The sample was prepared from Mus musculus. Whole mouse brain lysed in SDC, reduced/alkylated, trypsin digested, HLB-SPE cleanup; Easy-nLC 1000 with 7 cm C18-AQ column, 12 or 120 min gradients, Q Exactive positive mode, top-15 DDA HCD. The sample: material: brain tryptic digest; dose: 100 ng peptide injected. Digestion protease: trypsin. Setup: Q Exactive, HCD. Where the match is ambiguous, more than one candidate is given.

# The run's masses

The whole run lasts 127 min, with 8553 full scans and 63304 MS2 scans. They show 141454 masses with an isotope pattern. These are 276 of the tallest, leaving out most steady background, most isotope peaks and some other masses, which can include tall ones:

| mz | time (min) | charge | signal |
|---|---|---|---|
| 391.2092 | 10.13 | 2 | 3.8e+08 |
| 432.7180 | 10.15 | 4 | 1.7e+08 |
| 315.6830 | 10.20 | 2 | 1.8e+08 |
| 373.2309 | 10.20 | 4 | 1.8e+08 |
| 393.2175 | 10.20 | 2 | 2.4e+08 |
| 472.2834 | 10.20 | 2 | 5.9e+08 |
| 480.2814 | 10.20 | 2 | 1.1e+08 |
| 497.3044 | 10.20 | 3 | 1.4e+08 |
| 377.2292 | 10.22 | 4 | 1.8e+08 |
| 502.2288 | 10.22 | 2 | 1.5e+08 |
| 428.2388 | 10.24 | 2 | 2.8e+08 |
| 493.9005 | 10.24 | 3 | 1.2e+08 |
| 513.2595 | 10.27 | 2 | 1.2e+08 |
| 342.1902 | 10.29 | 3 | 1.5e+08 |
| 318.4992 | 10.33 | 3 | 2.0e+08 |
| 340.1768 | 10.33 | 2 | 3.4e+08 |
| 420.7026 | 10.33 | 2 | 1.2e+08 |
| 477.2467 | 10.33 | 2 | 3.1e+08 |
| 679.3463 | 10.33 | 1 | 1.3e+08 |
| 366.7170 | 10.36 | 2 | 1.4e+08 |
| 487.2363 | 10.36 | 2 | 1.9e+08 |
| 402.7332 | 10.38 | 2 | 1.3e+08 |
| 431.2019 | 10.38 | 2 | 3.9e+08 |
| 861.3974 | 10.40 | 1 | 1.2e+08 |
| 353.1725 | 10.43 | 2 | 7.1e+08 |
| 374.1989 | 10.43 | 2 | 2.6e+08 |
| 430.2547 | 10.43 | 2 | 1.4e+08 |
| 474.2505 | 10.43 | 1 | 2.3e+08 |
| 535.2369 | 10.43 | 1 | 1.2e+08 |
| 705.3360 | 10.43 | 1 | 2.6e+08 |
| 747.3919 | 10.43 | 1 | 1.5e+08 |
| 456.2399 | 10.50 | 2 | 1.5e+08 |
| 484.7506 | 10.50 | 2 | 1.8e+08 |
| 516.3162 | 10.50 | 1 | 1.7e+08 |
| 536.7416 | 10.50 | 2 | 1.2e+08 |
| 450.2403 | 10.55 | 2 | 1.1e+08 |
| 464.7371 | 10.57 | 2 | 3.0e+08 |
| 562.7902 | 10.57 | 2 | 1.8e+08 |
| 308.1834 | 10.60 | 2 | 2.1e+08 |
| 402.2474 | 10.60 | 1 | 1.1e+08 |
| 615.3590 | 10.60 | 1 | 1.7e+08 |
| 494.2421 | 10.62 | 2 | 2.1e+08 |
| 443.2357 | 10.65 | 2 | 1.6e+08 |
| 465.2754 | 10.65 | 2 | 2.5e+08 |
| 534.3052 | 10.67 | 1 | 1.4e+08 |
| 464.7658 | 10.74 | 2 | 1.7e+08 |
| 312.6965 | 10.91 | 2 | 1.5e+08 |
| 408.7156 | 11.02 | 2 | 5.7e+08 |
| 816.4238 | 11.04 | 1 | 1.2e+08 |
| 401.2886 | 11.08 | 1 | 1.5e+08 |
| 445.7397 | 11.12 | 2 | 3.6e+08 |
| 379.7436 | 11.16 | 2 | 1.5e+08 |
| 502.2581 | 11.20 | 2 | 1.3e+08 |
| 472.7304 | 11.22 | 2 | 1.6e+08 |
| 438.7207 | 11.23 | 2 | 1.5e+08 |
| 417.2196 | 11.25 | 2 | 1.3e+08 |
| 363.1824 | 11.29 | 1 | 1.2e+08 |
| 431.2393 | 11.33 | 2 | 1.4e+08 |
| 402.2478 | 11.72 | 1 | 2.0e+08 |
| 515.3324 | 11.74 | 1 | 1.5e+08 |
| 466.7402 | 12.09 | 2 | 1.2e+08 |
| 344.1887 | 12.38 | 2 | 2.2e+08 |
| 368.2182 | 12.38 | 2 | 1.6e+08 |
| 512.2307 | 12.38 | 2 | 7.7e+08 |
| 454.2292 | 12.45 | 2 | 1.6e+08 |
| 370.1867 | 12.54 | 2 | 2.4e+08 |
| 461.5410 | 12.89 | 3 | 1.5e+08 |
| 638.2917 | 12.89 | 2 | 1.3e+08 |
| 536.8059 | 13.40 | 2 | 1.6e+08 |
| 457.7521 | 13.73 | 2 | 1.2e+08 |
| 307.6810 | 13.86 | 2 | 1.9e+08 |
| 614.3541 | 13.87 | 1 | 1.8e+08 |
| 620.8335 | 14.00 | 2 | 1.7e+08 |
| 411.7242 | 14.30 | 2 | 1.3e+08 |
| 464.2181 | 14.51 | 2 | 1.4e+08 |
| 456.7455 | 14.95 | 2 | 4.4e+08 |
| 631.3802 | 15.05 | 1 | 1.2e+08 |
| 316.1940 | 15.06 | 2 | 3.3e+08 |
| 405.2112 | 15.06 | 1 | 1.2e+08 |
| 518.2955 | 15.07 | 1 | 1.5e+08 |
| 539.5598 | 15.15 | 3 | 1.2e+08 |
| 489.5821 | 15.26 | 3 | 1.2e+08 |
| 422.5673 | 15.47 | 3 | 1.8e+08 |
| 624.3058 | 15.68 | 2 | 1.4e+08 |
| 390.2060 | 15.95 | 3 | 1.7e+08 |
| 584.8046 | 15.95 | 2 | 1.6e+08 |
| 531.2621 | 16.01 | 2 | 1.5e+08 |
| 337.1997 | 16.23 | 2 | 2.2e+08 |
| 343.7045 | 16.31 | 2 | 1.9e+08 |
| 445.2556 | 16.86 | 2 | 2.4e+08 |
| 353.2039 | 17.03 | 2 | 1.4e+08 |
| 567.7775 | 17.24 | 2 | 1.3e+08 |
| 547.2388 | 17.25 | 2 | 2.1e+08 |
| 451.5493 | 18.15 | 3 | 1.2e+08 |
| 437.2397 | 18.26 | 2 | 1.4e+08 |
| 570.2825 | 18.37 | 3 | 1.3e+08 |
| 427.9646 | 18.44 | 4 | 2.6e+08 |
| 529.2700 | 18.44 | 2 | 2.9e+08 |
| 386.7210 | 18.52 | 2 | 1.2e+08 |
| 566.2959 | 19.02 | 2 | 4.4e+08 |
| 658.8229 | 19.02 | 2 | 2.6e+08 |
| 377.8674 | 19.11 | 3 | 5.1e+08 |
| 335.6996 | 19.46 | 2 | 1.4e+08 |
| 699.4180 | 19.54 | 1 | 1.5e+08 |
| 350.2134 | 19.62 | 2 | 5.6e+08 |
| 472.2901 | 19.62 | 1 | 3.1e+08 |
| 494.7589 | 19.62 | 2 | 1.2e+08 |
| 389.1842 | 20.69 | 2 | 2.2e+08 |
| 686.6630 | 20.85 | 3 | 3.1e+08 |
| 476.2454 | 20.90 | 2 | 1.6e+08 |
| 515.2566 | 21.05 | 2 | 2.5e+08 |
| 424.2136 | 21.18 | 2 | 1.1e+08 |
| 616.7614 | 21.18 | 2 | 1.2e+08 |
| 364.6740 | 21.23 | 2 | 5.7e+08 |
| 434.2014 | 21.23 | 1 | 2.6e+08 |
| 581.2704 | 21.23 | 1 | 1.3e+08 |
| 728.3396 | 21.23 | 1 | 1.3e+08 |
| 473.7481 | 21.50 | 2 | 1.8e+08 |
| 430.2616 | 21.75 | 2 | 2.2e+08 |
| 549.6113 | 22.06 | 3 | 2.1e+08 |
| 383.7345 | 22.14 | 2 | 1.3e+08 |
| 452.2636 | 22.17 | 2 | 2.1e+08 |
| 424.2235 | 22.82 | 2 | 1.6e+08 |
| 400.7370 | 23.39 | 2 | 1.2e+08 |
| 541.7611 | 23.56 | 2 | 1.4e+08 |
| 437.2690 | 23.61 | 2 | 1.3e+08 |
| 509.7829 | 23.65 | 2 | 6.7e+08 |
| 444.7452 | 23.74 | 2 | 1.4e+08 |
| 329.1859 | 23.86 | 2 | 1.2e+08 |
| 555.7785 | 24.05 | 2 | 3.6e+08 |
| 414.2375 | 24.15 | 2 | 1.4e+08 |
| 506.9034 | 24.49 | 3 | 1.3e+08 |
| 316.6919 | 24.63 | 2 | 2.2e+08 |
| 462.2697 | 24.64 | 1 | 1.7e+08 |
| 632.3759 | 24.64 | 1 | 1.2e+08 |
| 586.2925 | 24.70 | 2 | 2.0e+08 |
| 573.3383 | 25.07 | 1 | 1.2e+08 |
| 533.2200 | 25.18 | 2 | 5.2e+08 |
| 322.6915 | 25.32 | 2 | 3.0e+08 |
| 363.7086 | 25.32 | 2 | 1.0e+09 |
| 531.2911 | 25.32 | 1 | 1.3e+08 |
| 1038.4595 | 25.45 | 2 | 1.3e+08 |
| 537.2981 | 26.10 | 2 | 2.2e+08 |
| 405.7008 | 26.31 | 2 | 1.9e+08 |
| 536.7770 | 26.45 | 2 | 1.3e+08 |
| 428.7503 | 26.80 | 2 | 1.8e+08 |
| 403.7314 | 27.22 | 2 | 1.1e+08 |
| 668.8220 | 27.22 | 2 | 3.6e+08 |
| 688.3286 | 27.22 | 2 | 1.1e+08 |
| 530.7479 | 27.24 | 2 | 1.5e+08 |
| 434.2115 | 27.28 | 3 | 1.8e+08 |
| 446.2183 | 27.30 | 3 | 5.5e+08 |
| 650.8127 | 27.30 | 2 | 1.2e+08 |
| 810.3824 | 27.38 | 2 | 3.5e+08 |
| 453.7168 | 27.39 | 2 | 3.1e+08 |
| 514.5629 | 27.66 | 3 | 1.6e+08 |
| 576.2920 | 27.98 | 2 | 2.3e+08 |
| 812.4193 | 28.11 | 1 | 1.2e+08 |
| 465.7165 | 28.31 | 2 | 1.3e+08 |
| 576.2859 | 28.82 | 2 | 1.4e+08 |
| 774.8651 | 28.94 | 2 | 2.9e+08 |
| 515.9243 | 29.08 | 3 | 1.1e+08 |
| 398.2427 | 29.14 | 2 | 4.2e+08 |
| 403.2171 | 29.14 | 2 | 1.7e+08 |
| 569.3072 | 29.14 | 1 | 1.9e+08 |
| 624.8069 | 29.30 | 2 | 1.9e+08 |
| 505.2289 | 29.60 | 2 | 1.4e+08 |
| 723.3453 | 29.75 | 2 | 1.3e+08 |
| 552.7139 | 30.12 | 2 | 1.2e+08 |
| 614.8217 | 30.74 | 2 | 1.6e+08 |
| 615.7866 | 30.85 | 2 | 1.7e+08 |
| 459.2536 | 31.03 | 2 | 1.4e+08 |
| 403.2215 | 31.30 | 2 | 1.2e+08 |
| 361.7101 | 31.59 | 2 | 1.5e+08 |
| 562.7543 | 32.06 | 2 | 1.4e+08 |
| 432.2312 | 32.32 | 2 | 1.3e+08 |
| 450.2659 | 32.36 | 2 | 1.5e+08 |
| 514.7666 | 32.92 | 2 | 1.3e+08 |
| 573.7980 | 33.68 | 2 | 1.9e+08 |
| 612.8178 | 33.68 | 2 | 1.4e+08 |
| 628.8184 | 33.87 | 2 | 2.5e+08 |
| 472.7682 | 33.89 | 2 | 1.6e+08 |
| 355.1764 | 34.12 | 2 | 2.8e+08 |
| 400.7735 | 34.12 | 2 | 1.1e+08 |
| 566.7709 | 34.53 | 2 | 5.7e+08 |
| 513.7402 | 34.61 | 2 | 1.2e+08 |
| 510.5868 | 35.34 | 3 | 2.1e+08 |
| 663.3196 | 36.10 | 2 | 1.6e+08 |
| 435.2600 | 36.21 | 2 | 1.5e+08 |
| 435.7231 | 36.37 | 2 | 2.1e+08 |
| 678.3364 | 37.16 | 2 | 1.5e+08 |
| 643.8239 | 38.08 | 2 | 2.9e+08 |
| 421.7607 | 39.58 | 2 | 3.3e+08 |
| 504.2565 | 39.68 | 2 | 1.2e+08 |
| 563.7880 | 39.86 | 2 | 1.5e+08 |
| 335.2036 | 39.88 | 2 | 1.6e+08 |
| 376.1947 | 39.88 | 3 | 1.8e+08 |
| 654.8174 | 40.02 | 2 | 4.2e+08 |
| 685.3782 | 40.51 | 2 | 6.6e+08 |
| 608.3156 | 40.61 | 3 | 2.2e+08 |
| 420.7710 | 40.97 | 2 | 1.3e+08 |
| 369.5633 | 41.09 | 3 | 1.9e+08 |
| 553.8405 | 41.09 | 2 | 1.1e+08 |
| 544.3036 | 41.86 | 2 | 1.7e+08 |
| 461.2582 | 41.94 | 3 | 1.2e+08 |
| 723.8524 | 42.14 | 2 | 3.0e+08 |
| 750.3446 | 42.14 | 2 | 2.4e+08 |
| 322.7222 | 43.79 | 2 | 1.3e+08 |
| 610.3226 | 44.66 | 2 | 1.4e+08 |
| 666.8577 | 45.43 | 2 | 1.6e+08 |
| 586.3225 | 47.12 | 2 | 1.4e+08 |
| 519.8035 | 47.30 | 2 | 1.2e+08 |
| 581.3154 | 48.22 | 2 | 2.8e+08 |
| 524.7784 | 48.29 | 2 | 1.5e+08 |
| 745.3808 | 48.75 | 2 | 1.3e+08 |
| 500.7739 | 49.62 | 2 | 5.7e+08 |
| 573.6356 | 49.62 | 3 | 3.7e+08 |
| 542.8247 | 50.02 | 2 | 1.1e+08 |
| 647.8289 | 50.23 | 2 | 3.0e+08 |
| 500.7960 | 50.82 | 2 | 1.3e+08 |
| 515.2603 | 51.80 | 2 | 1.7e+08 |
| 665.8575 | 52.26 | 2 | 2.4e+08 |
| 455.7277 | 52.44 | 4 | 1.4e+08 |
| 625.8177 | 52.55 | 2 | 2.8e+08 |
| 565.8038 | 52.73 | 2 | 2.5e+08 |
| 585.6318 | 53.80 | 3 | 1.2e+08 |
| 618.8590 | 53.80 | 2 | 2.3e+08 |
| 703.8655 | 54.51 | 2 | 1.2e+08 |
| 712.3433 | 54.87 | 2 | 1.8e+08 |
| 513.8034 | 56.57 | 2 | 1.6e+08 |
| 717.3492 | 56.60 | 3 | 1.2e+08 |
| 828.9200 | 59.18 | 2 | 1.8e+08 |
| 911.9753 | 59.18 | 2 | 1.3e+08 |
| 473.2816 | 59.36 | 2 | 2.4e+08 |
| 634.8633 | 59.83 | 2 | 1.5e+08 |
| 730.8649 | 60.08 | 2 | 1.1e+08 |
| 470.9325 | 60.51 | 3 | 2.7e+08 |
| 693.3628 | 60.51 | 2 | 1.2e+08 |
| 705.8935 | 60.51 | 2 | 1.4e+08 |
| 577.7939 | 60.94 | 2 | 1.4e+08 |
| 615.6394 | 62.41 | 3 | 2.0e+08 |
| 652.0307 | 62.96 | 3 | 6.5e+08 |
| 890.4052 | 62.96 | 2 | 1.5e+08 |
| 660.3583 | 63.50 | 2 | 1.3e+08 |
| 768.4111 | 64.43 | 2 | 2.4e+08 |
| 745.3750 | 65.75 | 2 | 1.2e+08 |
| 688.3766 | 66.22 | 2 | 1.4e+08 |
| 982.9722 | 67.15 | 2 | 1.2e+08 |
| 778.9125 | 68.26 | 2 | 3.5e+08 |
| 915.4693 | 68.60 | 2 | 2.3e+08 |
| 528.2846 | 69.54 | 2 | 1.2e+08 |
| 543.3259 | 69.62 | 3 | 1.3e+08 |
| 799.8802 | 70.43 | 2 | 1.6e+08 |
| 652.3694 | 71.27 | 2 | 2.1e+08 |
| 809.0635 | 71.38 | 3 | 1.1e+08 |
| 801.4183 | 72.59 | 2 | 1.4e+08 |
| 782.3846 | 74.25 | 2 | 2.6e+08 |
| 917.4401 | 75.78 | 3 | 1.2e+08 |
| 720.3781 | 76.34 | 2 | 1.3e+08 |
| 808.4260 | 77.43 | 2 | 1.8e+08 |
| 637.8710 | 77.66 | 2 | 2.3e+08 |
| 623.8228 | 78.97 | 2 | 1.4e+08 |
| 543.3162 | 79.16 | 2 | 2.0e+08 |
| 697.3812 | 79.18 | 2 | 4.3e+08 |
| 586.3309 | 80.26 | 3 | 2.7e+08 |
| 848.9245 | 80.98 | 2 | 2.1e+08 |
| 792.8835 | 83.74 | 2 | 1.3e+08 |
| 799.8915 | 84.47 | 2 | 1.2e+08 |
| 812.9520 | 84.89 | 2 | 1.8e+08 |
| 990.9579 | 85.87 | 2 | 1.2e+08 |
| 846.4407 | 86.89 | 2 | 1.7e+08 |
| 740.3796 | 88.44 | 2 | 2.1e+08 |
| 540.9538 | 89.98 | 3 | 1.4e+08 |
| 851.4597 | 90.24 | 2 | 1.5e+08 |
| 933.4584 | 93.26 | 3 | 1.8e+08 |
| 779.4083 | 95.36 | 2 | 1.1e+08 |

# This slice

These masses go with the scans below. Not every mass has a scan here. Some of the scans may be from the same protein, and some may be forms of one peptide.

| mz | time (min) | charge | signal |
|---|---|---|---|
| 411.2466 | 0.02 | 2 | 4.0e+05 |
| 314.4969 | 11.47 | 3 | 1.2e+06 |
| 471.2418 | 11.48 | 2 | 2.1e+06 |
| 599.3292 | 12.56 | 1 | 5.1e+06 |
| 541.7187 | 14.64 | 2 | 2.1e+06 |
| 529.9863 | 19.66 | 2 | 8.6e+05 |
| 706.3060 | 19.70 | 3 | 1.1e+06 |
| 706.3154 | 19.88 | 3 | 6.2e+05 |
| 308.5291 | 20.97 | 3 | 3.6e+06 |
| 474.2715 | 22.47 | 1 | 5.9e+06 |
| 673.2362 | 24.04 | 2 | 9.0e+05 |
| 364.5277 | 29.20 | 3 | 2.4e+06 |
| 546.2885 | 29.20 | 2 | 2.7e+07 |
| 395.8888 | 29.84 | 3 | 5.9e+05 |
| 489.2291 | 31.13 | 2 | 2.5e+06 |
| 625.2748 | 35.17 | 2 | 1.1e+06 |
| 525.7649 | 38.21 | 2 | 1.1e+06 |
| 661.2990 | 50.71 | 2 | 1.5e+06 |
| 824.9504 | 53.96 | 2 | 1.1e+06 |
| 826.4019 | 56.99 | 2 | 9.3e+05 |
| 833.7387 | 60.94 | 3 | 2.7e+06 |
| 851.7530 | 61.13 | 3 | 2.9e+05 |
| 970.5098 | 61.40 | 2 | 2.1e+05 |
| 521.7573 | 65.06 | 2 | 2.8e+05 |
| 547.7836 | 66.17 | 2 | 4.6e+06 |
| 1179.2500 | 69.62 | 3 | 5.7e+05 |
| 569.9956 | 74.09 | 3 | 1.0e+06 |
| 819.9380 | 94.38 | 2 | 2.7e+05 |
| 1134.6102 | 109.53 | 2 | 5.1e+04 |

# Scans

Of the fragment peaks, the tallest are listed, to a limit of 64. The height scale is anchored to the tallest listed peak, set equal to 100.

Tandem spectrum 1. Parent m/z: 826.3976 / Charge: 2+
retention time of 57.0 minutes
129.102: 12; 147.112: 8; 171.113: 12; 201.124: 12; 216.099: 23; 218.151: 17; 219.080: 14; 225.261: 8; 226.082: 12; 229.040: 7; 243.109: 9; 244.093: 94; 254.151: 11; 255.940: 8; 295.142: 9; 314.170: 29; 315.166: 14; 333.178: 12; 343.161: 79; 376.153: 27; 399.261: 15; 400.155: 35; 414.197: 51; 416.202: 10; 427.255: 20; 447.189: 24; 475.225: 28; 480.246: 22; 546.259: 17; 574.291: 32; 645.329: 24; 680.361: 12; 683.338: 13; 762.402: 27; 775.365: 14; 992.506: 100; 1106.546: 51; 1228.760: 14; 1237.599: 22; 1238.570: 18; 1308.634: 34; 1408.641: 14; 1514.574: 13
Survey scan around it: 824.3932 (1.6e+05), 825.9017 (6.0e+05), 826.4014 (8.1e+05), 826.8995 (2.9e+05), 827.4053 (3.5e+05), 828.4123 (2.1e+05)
Identified fragments: no ion series assigned
Candidate sequences: no peptide assigned

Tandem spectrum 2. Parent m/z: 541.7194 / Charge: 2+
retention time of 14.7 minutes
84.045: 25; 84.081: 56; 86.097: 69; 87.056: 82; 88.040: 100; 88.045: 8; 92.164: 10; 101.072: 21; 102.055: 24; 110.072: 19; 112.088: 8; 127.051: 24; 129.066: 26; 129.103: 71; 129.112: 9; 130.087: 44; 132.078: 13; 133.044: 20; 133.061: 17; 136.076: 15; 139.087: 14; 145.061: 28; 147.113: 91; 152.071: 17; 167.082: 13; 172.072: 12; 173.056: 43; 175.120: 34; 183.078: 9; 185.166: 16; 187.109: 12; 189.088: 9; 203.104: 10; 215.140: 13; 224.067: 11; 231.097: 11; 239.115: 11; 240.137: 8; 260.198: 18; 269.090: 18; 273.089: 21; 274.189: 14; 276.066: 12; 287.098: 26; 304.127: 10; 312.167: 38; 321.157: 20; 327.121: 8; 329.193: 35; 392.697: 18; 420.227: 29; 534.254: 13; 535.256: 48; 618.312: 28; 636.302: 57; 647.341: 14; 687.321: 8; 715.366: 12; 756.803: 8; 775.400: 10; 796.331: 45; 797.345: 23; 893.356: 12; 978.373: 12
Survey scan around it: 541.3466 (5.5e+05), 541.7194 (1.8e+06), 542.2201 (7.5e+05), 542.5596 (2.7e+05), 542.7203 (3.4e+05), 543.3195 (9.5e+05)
Identified fragments: 84.08 = immonium K-17; 86.10 = immonium L/I; 87.06 = immonium N; 88.04 = a1; 129.10 = y1-18; 130.09 = y1-17; 133.04 = immonium C(cam); 145.06 = a2; 147.11 = y1; 173.06 = b2; 260.20 = y2; 269.09 = b3-18; 287.10 = b3; 420.23 = y3; 535.26 = y4; 636.30 = y5; 796.33 = y6; 893.36 = y7-17
Candidate sequences: {"DGNC[+57.0215]TDC[+57.0215]IK": "99%"}
Source protein: Mitochondrial import receptor subunit TOM34 (Tomm34, Q9CYG7)

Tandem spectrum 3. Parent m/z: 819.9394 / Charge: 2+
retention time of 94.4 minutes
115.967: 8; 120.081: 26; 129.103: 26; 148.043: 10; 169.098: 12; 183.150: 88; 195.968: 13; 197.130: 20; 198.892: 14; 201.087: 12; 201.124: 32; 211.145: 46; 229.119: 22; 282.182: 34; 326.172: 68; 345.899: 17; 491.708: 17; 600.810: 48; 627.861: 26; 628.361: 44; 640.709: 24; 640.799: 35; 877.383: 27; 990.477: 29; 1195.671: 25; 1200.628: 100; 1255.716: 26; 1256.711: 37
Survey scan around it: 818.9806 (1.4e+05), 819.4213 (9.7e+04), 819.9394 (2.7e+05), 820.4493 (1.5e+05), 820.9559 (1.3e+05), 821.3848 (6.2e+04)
Identified fragments: 129.10 = y1-18; 201.12 = a2; 229.12 = b2; 326.17 = b3; 600.81 = y10^2; 877.38 = y7; 990.48 = y8; 1200.63 = y10
Candidate sequences: {"DLPIPIITYDTYSK": "90%"}
Source protein: Chimaerin (Chn2, Q3V2R3)

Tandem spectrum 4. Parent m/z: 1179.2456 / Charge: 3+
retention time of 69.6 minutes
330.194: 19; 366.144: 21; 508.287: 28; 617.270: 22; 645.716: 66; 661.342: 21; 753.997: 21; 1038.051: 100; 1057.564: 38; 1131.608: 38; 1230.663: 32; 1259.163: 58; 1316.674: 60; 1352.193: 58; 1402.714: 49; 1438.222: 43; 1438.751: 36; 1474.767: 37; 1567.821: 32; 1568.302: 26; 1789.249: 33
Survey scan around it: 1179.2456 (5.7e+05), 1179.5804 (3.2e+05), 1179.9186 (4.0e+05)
Identified fragments: no ion series assigned
Candidate sequences: unassigned

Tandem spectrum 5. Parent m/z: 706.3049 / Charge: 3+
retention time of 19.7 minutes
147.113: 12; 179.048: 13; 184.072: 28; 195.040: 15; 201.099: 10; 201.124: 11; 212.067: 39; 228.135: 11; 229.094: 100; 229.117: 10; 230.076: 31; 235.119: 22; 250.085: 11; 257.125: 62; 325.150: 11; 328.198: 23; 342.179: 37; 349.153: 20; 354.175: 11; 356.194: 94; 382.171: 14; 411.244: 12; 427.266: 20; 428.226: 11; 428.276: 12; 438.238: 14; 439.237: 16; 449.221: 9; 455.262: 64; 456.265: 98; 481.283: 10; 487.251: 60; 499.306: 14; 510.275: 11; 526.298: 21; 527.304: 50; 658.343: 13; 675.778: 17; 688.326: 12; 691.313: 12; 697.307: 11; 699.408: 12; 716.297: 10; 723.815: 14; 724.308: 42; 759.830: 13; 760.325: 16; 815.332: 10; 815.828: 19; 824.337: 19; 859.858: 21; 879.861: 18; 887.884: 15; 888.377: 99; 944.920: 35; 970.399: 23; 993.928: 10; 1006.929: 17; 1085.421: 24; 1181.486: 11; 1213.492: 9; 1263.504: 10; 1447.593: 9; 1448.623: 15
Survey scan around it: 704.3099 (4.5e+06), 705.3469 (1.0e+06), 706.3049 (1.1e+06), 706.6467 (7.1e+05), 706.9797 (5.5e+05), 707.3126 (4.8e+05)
Identified fragments: 147.11 = y1; 201.10 = a2; 212.07 = b2-17; 228.14 = int. NL; 229.09 = b2; 235.12 = int. PH; 325.15 = b3-17; 342.18 = b3; 356.19 = int. NLGA; 382.17 = b4-17; 487.25 = y4; 675.78 = y11^2; 724.31 = y12^2; 759.83 = y13^2; 760.33 = y13^2 isotope; 815.33 = y14-18^2; 815.83 = b15^2; 824.34 = y14^2; 859.86 = y15^2; 879.86 = y16-17^2; 888.38 = y16^2; 944.92 = y17^2; 970.40 = y8; 1085.42 = y9; 1213.49 = y10; 1447.59 = y12
Candidate sequences: {"NNLGAEAPHQN[+0.9840]GEC[+57.0215]HPNEK": "98%"}
Source protein: Heat shock protein 105 kDa (Hsph1, Q61699)

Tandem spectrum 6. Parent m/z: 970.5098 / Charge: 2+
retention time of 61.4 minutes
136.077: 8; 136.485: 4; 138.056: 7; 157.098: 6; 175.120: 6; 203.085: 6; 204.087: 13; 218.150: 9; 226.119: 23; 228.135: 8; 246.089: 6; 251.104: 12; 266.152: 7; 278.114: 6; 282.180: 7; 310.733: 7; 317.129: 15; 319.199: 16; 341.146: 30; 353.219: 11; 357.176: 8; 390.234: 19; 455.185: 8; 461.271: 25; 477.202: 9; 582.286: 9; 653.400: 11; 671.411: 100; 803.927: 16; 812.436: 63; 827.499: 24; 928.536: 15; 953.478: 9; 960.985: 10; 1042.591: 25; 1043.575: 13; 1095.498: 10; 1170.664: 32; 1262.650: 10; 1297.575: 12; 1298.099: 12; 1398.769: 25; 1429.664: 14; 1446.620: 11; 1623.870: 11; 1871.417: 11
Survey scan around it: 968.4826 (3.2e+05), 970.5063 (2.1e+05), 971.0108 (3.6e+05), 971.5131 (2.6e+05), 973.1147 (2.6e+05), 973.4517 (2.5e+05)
Identified fragments: 157.10 = int. GV; 203.09 = b2; 218.15 = y2; 226.12 = int. PQ; 246.09 = int. MN; 282.18 = int. PIA; 317.13 = b3; 319.20 = y3; 341.15 = int. PQD; 353.22 = int. PIAA; 357.18 = int. QDL; 390.23 = y4; 455.19 = int. NPQD; 461.27 = y5; 582.29 = int. PQDLQ; 653.40 = y7-18; 671.41 = y7; 803.93 = y16-17^2; 812.44 = y16^2; 827.50 = y9; 928.54 = y10; 1042.59 = y11; 1095.50 = b10-18; 1170.66 = y12; 1398.77 = y14; 1623.87 = y16
Candidate sequences: {"AMNPQDLQNTGVPIAATAK": "99%"}
Source protein: Rab3 GTPase-activating protein non-catalytic subunit (Rab3gap2, Q8BMG7)

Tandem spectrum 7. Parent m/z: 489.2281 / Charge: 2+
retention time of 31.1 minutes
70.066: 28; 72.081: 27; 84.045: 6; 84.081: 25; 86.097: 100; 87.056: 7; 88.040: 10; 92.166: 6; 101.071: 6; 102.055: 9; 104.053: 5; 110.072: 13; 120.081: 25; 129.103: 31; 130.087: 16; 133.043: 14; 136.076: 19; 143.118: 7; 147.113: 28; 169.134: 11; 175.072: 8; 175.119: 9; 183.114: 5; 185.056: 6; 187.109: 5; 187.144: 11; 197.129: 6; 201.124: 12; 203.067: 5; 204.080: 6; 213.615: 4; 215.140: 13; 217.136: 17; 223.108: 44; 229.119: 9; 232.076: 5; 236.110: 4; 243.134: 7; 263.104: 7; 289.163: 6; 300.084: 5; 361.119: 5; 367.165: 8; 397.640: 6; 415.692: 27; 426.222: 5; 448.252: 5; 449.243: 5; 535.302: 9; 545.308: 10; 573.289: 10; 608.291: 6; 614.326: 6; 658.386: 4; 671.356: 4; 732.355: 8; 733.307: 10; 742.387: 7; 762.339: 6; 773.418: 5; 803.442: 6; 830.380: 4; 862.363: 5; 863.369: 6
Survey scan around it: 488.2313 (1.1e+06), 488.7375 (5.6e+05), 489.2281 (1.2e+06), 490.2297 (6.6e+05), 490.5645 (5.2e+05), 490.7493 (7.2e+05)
Identified fragments: 70.07 = immonium P; 110.07 = immonium H; 120.08 = immonium F; 133.04 = immonium C(cam); 175.12 = y1; 213.62 = y4^2; 217.14 = a2; 289.16 = y3; 367.17 = y6^2; 415.69 = y7^2; 426.22 = y4; 573.29 = y5; 830.38 = y7
Candidate sequences: {"FPC[+57.0215]FHGGR": "99%"}
Source protein: Contactin-associated protein 1 (Cntnap1, O54991)

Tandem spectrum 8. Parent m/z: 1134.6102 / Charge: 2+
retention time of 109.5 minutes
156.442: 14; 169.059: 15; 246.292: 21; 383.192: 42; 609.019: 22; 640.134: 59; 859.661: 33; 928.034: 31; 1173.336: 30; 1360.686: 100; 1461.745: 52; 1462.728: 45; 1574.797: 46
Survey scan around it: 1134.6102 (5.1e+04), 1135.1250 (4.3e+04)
Identified fragments: no ion series assigned
Candidate sequences: unknown

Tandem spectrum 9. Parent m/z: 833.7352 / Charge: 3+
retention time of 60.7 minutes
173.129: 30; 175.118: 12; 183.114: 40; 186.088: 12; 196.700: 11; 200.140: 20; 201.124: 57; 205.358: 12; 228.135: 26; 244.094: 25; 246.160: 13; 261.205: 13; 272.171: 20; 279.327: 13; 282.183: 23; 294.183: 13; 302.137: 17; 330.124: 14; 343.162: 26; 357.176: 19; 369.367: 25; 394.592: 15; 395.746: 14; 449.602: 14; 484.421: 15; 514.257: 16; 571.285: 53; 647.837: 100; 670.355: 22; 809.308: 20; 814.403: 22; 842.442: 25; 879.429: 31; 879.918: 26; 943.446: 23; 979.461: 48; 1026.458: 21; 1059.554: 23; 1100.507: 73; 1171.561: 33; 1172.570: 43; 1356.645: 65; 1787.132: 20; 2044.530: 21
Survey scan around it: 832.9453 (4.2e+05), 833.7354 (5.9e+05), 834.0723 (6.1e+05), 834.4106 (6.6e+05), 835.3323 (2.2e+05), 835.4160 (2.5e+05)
Identified fragments: 173.13 = a2; 183.11 = b2-18; 186.09 = int. GQ; 201.12 = b2; 244.09 = int. DQ; 282.18 = b3-18; 302.14 = int. EAT; 343.16 = int. VDQ; 514.26 = y4; 571.29 = y5; 670.36 = y6; 814.40 = y16^2; 842.44 = y8; 943.45 = b9; 1171.56 = y11; 1172.57 = y11 isotope; 1356.65 = y13
Candidate sequences: {"VTVDQAEEATVGQAEEATVGHTEK": "90%"}
Source protein: A-kinase anchor protein 5 (Akap5, D3YVF0)

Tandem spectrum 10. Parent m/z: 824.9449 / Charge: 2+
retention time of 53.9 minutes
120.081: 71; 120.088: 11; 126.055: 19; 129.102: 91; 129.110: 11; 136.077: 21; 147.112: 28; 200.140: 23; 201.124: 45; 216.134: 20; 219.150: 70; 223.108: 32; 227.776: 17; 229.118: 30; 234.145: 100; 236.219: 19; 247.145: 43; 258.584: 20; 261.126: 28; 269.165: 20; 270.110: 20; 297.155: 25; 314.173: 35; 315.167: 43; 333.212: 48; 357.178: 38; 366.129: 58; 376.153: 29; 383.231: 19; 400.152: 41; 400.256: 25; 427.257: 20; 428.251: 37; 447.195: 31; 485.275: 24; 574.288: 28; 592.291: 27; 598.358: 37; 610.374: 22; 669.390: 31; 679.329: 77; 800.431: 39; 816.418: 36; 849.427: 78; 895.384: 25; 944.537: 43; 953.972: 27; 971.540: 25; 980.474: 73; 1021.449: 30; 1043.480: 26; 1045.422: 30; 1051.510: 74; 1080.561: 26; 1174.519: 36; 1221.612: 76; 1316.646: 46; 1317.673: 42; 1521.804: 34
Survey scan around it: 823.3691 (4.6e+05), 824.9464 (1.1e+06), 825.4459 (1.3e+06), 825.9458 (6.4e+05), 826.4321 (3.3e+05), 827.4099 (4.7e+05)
Identified fragments: 129.10 = y1-18; 147.11 = y1; 200.14 = b2; 201.12 = int. IS; 216.13 = y2-18; 229.12 = int. DI; 234.15 = y2; 297.16 = b3-18; 315.17 = b3; 333.21 = y3; 357.18 = int. ADIG; 400.26 = a4; 428.25 = b4; 485.28 = b5; 574.29 = y6-18; 592.29 = y6; 598.36 = b6; 669.39 = b7; 679.33 = y7; 800.43 = b8; 816.42 = precursor-17^2; 849.43 = y9; 980.47 = y10; 1051.51 = y11; 1221.61 = y13; 1316.65 = b14; 1317.67 = y14-17
Candidate sequences: {"KADIGIAMGISGSDVSK": "90%"}
Source protein: Sodium/potassium-transporting ATPase subunit alpha-2 (Atp1a2, Q6PIE5)

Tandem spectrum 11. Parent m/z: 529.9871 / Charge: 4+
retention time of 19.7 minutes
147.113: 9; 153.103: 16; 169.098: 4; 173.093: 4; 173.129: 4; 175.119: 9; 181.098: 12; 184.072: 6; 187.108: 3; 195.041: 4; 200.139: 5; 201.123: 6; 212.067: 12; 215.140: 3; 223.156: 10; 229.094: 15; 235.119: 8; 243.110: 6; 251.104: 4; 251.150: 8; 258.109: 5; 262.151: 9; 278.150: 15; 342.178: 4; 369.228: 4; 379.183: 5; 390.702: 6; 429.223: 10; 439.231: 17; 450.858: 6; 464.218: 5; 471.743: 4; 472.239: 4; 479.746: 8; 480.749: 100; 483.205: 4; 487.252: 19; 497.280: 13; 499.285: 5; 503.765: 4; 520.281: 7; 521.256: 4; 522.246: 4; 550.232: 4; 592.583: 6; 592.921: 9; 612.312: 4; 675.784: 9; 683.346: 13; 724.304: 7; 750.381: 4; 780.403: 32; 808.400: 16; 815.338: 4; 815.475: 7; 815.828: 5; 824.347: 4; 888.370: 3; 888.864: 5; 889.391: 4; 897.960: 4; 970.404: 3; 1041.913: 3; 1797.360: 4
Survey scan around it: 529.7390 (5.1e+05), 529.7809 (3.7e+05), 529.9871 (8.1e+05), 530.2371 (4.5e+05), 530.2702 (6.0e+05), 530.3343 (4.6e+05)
Same neutral mass as scan 5, in a different charge state and at about the same time. Shared peaks include scan 5's b15^2, y1, y4, y8, y11^2, y12^2, y14^2 and y16^2.
Identified fragments: 147.11 = y1; 212.07 = b2-17; 229.09 = b2; 258.11 = int. GAE; 342.18 = b3; 450.86 = y11^3; 483.21 = y12^3; 487.25 = y4; 592.58 = y16^3; 592.92 = y16^3 isotope; 675.78 = y11^2; 724.30 = y12^2; 815.34 = y14-18^2; 815.83 = b15^2; 824.35 = y14^2; 888.37 = y16^2; 888.86 = y16^2 isotope; 970.40 = y8
Candidate sequences: {"NNLGAEAPHQN[+0.9840]GEC[+57.0215]HPNEK": "80%", "NNLGAEAPHQ[+0.9840]NGEC[+57.0215]HPNEK": "10%"}
Source protein: Heat shock protein 105 kDa (Hsph1, Q61699)

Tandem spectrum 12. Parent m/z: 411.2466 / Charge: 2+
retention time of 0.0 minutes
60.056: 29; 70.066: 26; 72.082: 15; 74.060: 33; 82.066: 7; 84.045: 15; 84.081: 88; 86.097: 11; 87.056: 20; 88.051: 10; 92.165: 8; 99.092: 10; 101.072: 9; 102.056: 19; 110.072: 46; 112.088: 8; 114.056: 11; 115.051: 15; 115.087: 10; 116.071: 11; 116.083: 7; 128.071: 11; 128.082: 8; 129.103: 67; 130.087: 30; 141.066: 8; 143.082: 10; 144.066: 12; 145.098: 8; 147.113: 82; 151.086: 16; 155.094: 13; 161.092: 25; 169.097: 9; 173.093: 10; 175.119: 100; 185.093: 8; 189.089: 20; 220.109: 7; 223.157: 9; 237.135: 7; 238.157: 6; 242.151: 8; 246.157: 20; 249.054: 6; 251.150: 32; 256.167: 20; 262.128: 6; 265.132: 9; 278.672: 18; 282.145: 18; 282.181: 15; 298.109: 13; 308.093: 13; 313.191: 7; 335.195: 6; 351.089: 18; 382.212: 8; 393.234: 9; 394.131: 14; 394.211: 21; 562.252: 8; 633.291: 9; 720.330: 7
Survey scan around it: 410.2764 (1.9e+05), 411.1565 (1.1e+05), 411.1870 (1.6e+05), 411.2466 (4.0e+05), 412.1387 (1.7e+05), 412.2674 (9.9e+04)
Identified fragments: no ion series assigned
Candidate sequences: no peptide assigned

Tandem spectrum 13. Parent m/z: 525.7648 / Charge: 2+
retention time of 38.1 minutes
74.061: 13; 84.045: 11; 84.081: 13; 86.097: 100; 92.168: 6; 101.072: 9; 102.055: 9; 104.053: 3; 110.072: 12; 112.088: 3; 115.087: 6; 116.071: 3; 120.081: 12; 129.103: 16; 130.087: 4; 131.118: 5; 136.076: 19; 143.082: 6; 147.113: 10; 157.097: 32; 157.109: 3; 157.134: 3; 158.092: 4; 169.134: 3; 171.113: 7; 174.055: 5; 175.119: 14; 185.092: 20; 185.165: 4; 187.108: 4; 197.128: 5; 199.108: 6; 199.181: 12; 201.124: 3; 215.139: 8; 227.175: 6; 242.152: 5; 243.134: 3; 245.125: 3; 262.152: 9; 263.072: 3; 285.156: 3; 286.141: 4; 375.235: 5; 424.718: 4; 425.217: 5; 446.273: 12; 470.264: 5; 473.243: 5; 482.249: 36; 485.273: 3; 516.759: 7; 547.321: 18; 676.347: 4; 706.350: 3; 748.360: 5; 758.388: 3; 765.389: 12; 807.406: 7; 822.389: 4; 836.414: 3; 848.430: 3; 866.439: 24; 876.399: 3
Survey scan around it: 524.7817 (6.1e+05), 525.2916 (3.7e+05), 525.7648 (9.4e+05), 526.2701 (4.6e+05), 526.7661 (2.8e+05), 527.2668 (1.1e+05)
Identified fragments: 74.06 = immonium T; 86.10 = immonium L/I; 112.09 = immonium R-17; 157.10 = a2; 157.11 = y1-18; 158.09 = y1-17; 171.11 = int. PT-28; 175.12 = y1; 185.09 = b2; 199.11 = int. PT; 201.12 = int. LS; 245.13 = y2-17; 262.15 = y2; 286.14 = b3; 375.24 = y3; 424.72 = y7-18^2; 446.27 = y4; 473.24 = y8-18^2; 482.25 = y8^2; 516.76 = precursor-18^2; 547.32 = y5; 748.36 = y6-17; 765.39 = y6; 848.43 = y7-18; 866.44 = y7
Candidate sequences: {"SPTW[+31.9898]TALSR": "90%"}
Source protein: Sodium/potassium-transporting ATPase subunit alpha-2 (Atp1a2, Q6PIE5)

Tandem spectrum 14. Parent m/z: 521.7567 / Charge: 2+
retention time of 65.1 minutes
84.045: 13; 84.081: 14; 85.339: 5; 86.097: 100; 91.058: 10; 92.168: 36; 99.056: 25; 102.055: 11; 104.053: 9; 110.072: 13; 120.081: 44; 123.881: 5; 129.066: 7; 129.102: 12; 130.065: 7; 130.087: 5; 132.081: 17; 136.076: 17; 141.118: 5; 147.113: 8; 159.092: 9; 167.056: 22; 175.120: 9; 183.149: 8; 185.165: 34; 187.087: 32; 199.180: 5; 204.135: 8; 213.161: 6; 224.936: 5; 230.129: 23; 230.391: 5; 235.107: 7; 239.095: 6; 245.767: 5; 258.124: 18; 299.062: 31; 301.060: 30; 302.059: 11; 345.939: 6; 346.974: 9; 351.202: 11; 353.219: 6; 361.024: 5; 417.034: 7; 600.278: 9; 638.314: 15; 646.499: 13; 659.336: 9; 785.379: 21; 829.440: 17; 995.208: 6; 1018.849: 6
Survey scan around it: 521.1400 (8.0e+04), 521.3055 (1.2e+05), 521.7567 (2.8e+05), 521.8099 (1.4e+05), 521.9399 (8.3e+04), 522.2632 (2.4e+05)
Identified fragments: 84.05 = immonium E-18; 84.08 = immonium K-17; 102.06 = immonium E; 120.08 = immonium F; 129.10 = y1-18; 130.09 = y1-17; 147.11 = y1; 159.09 = immonium W; 204.14 = y2; 230.13 = a2; 258.12 = b2; 351.20 = y3; 638.31 = y6; 785.38 = y7
Candidate sequences: {"AWFSEAFGK": "99%"}
Source protein: Apolipoprotein C-I (Apoc1, P34928)

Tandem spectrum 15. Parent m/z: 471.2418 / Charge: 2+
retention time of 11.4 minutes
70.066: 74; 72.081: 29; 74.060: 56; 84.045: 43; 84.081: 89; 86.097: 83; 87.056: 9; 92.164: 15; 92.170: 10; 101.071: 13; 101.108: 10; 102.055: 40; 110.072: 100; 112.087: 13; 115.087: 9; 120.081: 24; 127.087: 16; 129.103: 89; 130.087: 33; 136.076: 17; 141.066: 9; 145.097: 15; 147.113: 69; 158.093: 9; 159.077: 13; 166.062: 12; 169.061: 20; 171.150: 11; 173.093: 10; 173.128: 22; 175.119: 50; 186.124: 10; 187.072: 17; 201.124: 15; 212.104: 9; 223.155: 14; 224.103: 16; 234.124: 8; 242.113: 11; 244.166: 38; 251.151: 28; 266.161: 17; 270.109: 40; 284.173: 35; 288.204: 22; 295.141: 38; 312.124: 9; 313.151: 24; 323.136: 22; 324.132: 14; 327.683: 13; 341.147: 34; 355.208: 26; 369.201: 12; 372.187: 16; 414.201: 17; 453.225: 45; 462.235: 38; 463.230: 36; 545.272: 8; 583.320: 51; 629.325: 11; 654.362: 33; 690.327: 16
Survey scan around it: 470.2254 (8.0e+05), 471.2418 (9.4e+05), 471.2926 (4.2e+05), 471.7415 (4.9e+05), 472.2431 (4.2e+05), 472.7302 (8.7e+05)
Identified fragments: 74.06 = immonium T; 84.05 = immonium E-18; 84.08 = immonium K-17; 86.10 = immonium L/I; 101.11 = immonium K; 102.06 = a1; 110.07 = immonium H; 129.10 = y1-18; 130.09 = y1-17; 147.11 = y1; 159.08 = a2; 169.06 = b2-18; 187.07 = b2; 266.16 = y2-18; 270.11 = b3-18; 284.17 = y2; 324.13 = int. DAH; 327.68 = y6^2; 341.15 = b4-18; 355.21 = y3; 369.20 = y7-18^2; 462.24 = precursor-18^2; 583.32 = y5; 654.36 = y6
Candidate sequences: {"EGTALDAHK": "99%"}
Source protein: Ephexin-1 (Ngef, Q8CHT1)

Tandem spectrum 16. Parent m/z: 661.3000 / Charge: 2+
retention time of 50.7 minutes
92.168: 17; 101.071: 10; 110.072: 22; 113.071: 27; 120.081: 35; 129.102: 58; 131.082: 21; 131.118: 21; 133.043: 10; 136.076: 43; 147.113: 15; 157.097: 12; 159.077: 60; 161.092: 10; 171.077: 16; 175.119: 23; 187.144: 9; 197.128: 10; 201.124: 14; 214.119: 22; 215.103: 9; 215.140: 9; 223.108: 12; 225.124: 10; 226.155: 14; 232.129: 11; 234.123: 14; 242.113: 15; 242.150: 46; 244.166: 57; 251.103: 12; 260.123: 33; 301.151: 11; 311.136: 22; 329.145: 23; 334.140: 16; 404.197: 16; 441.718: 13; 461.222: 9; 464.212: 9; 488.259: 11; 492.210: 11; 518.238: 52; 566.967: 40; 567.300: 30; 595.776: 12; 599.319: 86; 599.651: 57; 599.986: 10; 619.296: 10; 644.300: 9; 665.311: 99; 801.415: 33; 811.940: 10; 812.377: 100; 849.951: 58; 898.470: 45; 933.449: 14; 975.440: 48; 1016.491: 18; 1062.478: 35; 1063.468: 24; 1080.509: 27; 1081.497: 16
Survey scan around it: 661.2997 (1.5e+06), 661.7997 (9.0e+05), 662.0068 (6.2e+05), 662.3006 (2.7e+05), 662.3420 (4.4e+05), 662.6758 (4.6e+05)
Identified fragments: 120.08 = immonium F; 129.10 = y1-18; 131.08 = a2; 133.04 = immonium C(cam); 136.08 = immonium Y; 147.11 = y1; 159.08 = b2; 223.11 = int. SY-28; 226.16 = y2-18; 232.13 = a3; 242.11 = b3-18; 244.17 = y2; 251.10 = int. SY; 260.12 = b3; 329.15 = b4-18; 404.20 = y3; 461.22 = y4; 492.21 = b5-18; 518.24 = y5; 665.31 = y6; 812.38 = y7; 975.44 = y8; 1062.48 = y9
Candidate sequences: {"TGTSYFFGGC[+57.0215]PK": "99%"}
Source protein: Contactin-associated protein 1 (Cntnap1, O54991)

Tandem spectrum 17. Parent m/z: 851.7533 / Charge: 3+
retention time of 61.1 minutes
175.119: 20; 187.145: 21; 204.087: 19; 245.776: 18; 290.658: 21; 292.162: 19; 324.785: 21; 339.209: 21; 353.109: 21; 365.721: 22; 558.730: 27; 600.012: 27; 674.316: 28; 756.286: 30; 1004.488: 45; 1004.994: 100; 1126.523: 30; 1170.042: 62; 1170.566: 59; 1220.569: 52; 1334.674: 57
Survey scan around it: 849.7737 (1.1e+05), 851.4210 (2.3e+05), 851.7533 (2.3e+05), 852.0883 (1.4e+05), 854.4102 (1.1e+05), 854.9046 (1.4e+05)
Identified fragments: 175.12 = y1; 187.15 = a2; 674.32 = int. PDEGFK; 1004.49 = y18^2; 1004.99 = y18^2 isotope; 1126.52 = y20^2; 1170.04 = y21^2; 1220.57 = y22^2; 1334.67 = y12
Candidate sequences: {"ITSEN[+0.9840]PDEGFKPSSGTVQELNFR": "80%", "something else": "20%"}
Source protein: Acetyl-CoA carboxylase 1 (Acaca, Q5SWU9) (or a close relative), if the peptide is right

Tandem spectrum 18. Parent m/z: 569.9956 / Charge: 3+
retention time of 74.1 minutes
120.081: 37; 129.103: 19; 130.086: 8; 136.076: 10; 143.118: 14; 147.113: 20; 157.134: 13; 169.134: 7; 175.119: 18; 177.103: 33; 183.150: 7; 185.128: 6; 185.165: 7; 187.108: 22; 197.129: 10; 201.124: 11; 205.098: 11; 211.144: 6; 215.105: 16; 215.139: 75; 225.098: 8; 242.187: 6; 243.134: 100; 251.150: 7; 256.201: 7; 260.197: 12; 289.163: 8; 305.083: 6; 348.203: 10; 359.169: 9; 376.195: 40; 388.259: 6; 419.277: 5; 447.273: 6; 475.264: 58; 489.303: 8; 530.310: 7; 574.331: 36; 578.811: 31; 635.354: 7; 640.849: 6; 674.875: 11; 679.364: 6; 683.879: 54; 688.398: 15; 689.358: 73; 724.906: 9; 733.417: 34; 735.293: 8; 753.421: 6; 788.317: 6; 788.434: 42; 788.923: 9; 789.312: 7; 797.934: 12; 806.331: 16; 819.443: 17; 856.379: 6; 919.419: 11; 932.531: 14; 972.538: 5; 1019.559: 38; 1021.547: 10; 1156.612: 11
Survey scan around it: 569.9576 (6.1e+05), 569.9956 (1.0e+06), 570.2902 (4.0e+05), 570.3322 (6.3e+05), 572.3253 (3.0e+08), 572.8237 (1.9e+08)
Identified fragments: 129.10 = y1-18; 130.09 = y1-17; 147.11 = y1; 169.13 = int. VP-28; 183.15 = int. PL-28; 197.13 = int. VP; 201.12 = int. SL; 211.14 = int. PL; 215.14 = a2; 225.10 = int. HS; 242.19 = y2-18; 243.13 = b2; 251.15 = int. LH; 260.20 = y2; 348.20 = int. PLH; 388.26 = y3; 447.27 = int. VPLH; 489.30 = y4; 578.81 = y10^2; 635.35 = y11^2; 674.88 = y12-18^2; 679.36 = int. PLHSLM; 683.88 = y12^2; 688.40 = y6; 724.91 = y13-17^2; 733.42 = y13^2; 788.92 = y14-18^2; 797.93 = y14^2; 819.44 = y7; 932.53 = y8; 1019.56 = y9; 1156.61 = y10
Candidate sequences: {"IEVPLHSLMAQTQLK": "90%"}
Source protein: Heat shock protein 105 kDa (Hsph1, Q61699)

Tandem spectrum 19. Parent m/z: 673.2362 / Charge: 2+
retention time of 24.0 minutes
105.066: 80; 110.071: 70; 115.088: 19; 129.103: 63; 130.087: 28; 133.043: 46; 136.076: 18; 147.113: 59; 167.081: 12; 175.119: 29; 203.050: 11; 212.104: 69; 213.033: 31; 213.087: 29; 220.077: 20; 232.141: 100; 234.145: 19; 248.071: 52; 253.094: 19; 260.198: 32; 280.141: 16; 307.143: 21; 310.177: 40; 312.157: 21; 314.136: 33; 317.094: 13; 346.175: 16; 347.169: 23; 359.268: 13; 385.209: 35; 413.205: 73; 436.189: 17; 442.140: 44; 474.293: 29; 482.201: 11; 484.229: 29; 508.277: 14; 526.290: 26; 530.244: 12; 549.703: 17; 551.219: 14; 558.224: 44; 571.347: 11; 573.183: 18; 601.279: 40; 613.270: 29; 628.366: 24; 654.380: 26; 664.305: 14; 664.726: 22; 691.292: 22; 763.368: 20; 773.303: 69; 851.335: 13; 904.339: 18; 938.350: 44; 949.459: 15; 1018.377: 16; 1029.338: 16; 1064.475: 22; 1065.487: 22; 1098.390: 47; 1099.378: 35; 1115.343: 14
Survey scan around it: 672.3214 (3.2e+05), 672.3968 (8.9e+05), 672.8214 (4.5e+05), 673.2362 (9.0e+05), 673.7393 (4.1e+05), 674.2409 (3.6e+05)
Identified fragments: 110.07 = immonium H; 133.04 = a1; 175.12 = y1; 220.08 = a2; 232.14 = y2; 248.07 = b2; 307.14 = y5^2; 347.17 = y3; 442.14 = b4; 484.23 = y4; 549.70 = y9^2; 573.18 = b5; 613.27 = y5; 664.73 = precursor-17^2; 773.30 = y6; 904.34 = y7
Candidate sequences: {"C[+57.0215]SPN[-17.0265]MC[+57.0215]EHDGR": "55%", "something else": "45%"}
Source protein: Contactin-associated protein 1 (Cntnap1, O54991), if the peptide is right

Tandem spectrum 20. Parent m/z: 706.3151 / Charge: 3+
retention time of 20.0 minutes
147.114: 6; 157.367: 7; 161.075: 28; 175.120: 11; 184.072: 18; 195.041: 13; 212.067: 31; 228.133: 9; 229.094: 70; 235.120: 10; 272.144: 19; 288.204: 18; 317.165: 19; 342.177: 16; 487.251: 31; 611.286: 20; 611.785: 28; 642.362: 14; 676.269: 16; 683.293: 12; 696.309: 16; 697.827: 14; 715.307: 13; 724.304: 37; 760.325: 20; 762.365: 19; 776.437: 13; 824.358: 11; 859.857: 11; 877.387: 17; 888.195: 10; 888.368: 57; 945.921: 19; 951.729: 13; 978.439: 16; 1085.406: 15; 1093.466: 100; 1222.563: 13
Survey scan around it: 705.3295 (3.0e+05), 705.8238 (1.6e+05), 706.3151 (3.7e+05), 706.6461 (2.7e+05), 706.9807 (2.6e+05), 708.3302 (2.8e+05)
The same precursor as scan 5 and at about the same time. The peaks in common include that scan's b2, b3, y1, y4, y12^2, y15^2 and y16^2.
Identified fragments: 147.11 = y1; 212.07 = b2-17; 229.09 = b2; 235.12 = y4-18^2; 342.18 = b3; 487.25 = y4; 715.31 = y12-18^2; 724.30 = y12^2; 824.36 = y14^2; 859.86 = y15^2; 888.37 = y16^2
Candidate sequences: {"NNLGAEAPHQN[+0.9840]GEC[+57.0215]HPNEK": "75%", "NNLGAEAPHQ[+0.9840]NGEC[+57.0215]HPNEK": "10%"}
Source protein: Heat shock protein 105 kDa (Hsph1, Q61699)

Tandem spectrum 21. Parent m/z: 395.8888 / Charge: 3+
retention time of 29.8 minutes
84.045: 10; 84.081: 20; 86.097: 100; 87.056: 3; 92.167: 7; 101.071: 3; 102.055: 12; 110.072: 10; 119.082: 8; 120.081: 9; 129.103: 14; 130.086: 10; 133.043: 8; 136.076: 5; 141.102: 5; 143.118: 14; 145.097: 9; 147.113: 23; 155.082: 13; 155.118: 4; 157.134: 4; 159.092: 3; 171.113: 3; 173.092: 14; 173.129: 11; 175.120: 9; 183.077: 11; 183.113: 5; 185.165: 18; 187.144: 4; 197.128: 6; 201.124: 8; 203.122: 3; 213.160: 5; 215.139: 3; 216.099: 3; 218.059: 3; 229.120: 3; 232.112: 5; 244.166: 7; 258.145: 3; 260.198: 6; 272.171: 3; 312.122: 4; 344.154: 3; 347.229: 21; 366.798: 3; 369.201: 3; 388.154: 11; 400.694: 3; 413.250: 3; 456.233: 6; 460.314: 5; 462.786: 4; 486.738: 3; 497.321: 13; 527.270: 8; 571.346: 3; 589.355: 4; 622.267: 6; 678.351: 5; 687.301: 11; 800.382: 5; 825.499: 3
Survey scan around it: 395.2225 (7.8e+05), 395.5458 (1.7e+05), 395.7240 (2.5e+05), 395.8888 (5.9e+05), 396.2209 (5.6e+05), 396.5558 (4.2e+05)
Identified fragments: 84.08 = immonium K-17; 86.10 = immonium L/I; 87.06 = immonium N; 133.04 = immonium C(cam); 175.12 = y1; 272.17 = y2; 413.25 = y7^2; 462.79 = y8^2; 497.32 = y4; 825.50 = y7
Candidate sequences: {"TC[+57.0215]VTNLPKPR": "55%", "PVDDIWSLLK": "25%", "something else": "20%"}
Source protein: Disco-interacting protein 2 homolog B (Dip2b, Q3UH60) (or a close relative), if the peptide is right

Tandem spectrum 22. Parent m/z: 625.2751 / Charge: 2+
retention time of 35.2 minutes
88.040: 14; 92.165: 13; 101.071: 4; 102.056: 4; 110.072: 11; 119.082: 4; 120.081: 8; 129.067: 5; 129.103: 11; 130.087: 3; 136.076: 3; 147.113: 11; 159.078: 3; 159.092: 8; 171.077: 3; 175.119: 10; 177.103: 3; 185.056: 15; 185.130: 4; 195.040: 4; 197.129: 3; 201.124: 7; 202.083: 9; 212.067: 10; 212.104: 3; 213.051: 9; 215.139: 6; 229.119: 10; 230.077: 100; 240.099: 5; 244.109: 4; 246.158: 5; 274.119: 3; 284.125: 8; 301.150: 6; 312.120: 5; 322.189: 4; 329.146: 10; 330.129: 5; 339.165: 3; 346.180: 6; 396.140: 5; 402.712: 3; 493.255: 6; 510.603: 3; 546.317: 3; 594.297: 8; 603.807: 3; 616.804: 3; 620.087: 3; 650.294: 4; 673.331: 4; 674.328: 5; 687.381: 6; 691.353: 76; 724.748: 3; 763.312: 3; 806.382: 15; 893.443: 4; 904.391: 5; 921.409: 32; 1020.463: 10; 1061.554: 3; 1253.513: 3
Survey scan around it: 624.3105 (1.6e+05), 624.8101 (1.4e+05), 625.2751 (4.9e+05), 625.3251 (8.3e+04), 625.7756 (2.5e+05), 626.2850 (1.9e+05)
Identified fragments: 88.04 = a1; 120.08 = immonium F; 159.08 = int. TG; 175.12 = y1; 202.08 = a2; 212.07 = b2-18; 213.05 = b2-17; 230.08 = b2; 301.15 = a3; 312.12 = b3-17; 322.19 = y2; 329.15 = b3; 330.13 = int. VDD; 346.18 = y6^2; 493.26 = y4; 594.30 = y5; 674.33 = y6-17; 691.35 = y6; 806.38 = y7; 921.41 = y8
Candidate sequences: {"DNVDDPTGNFR": "99%"}
Source protein: Vesicular integral-membrane protein VIP36 (Lman2, Q9DBH5)

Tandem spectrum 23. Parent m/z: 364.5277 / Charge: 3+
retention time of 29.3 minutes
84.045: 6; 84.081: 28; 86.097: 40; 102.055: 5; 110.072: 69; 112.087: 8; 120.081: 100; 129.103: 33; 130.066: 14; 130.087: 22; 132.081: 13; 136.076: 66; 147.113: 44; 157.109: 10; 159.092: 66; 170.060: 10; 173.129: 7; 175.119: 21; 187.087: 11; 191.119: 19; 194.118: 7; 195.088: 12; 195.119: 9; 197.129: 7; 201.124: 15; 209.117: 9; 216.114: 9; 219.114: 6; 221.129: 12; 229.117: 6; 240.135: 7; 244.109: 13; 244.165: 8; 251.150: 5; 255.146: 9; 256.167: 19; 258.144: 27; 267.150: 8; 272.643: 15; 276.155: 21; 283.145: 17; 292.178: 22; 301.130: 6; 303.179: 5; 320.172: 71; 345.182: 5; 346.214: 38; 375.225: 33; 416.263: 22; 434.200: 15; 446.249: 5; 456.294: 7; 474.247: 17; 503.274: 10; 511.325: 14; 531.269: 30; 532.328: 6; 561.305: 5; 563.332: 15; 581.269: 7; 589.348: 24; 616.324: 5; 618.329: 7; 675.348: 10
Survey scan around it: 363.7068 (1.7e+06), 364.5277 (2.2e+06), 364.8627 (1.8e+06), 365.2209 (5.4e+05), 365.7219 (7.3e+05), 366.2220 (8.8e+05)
Identified fragments: 84.05 = immonium E-18; 84.08 = immonium K-17; 102.06 = immonium E; 112.09 = immonium R-17; 129.10 = y1-18; 130.09 = y1-17; 136.08 = immonium Y; 147.11 = y1; 159.09 = immonium W; 201.12 = int. VE-28; 209.12 = b3^2; 216.11 = int. GW-28; 229.12 = int. VE; 244.11 = int. GW; 258.14 = y2-18; 272.64 = y4-17^2; 276.16 = y2; 292.18 = a2; 301.13 = int. GGW; 320.17 = b2; 375.23 = y3; 446.25 = a4; 474.25 = b4; 503.27 = a5; 531.27 = b5; 561.31 = y4; 618.33 = y5; 675.35 = y6
Candidate sequences: {"RYPGGWVEK": "99%"}
Source protein: Sodium/potassium-transporting ATPase subunit alpha-2 (Atp1a2, Q6PIE5)

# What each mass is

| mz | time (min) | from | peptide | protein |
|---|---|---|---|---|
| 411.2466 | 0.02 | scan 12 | unassigned | - |
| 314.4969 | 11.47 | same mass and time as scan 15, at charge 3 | EGTALDAHK | Ngef |
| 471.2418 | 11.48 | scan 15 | EGTALDAHK | Ngef |
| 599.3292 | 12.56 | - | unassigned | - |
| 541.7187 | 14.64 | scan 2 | DGNC[+57.0215]TDC[+57.0215]IK | Tomm34 |
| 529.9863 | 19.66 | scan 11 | NNLGAEAPHQN[+0.9840]GEC[+57.0215]HPNEK (site uncertain) | Hsph1 |
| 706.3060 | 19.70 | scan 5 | NNLGAEAPHQN[+0.9840]GEC[+57.0215]HPNEK | Hsph1 |
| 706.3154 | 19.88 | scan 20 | NNLGAEAPHQN[+0.9840]GEC[+57.0215]HPNEK (site uncertain) | Hsph1 |
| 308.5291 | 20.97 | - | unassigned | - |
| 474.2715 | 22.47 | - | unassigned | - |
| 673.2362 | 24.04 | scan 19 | C[+57.0215]SPN[-17.0265]MC[+57.0215]EHDGR (uncertain) | Cntnap1, if the peptide is right |
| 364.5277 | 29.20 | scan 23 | RYPGGWVEK | Atp1a2 |
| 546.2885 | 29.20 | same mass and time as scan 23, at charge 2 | RYPGGWVEK | Atp1a2 |
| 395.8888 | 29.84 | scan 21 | TC[+57.0215]VTNLPKPR (uncertain) | Dip2b (or a close relative), if the peptide is right |
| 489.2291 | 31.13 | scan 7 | FPC[+57.0215]FHGGR | Cntnap1 |
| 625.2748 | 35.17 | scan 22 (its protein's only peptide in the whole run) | DNVDDPTGNFR | Lman2 (rests on one peptide) |
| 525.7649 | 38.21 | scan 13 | SPTW[+31.9898]TALSR | Atp1a2 |
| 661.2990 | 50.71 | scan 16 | TGTSYFFGGC[+57.0215]PK | Cntnap1 |
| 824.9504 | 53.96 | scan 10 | KADIGIAMGISGSDVSK | Atp1a2 |
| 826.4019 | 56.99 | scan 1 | unassigned | - |
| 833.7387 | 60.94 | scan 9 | VTVDQAEEATVGQAEEATVGHTEK | Akap5 |
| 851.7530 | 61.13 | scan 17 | ITSEN[+0.9840]PDEGFKPSSGTVQELNFR (uncertain) | Acaca (or a close relative), if the peptide is right |
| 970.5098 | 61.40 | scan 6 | AMNPQDLQNTGVPIAATAK | Rab3gap2 |
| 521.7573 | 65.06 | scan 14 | AWFSEAFGK | Apoc1 |
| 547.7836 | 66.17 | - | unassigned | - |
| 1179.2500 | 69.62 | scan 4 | unassigned | - |
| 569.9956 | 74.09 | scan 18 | IEVPLHSLMAQTQLK | Hsph1 |
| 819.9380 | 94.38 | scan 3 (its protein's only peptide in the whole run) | DLPIPIITYDTYSK | Chn2 (rests on one peptide) |
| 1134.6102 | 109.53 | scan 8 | unassigned | - |

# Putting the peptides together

- Scans 5, 11, 18 and 20: 2 peptides of Heat shock protein 105 kDa (Hsph1, Q61699). These scans cover residues 317-331 and 832-850 of its 858 residues.
- Scans 7 and 16: 2 peptides of Contactin-associated protein 1 (Cntnap1, O54991). These scans cover residues 479-490 and 967-974 of its 1385 residues. Scan 19 may belong here too.
- Scans 10, 13 and 23: 3 peptides of Sodium/potassium-transporting ATPase subunit alpha-2 (Atp1a2, Q6PIE5). These scans cover residues 413-421, 724-740 and 1008-1016 of its 1020 residues.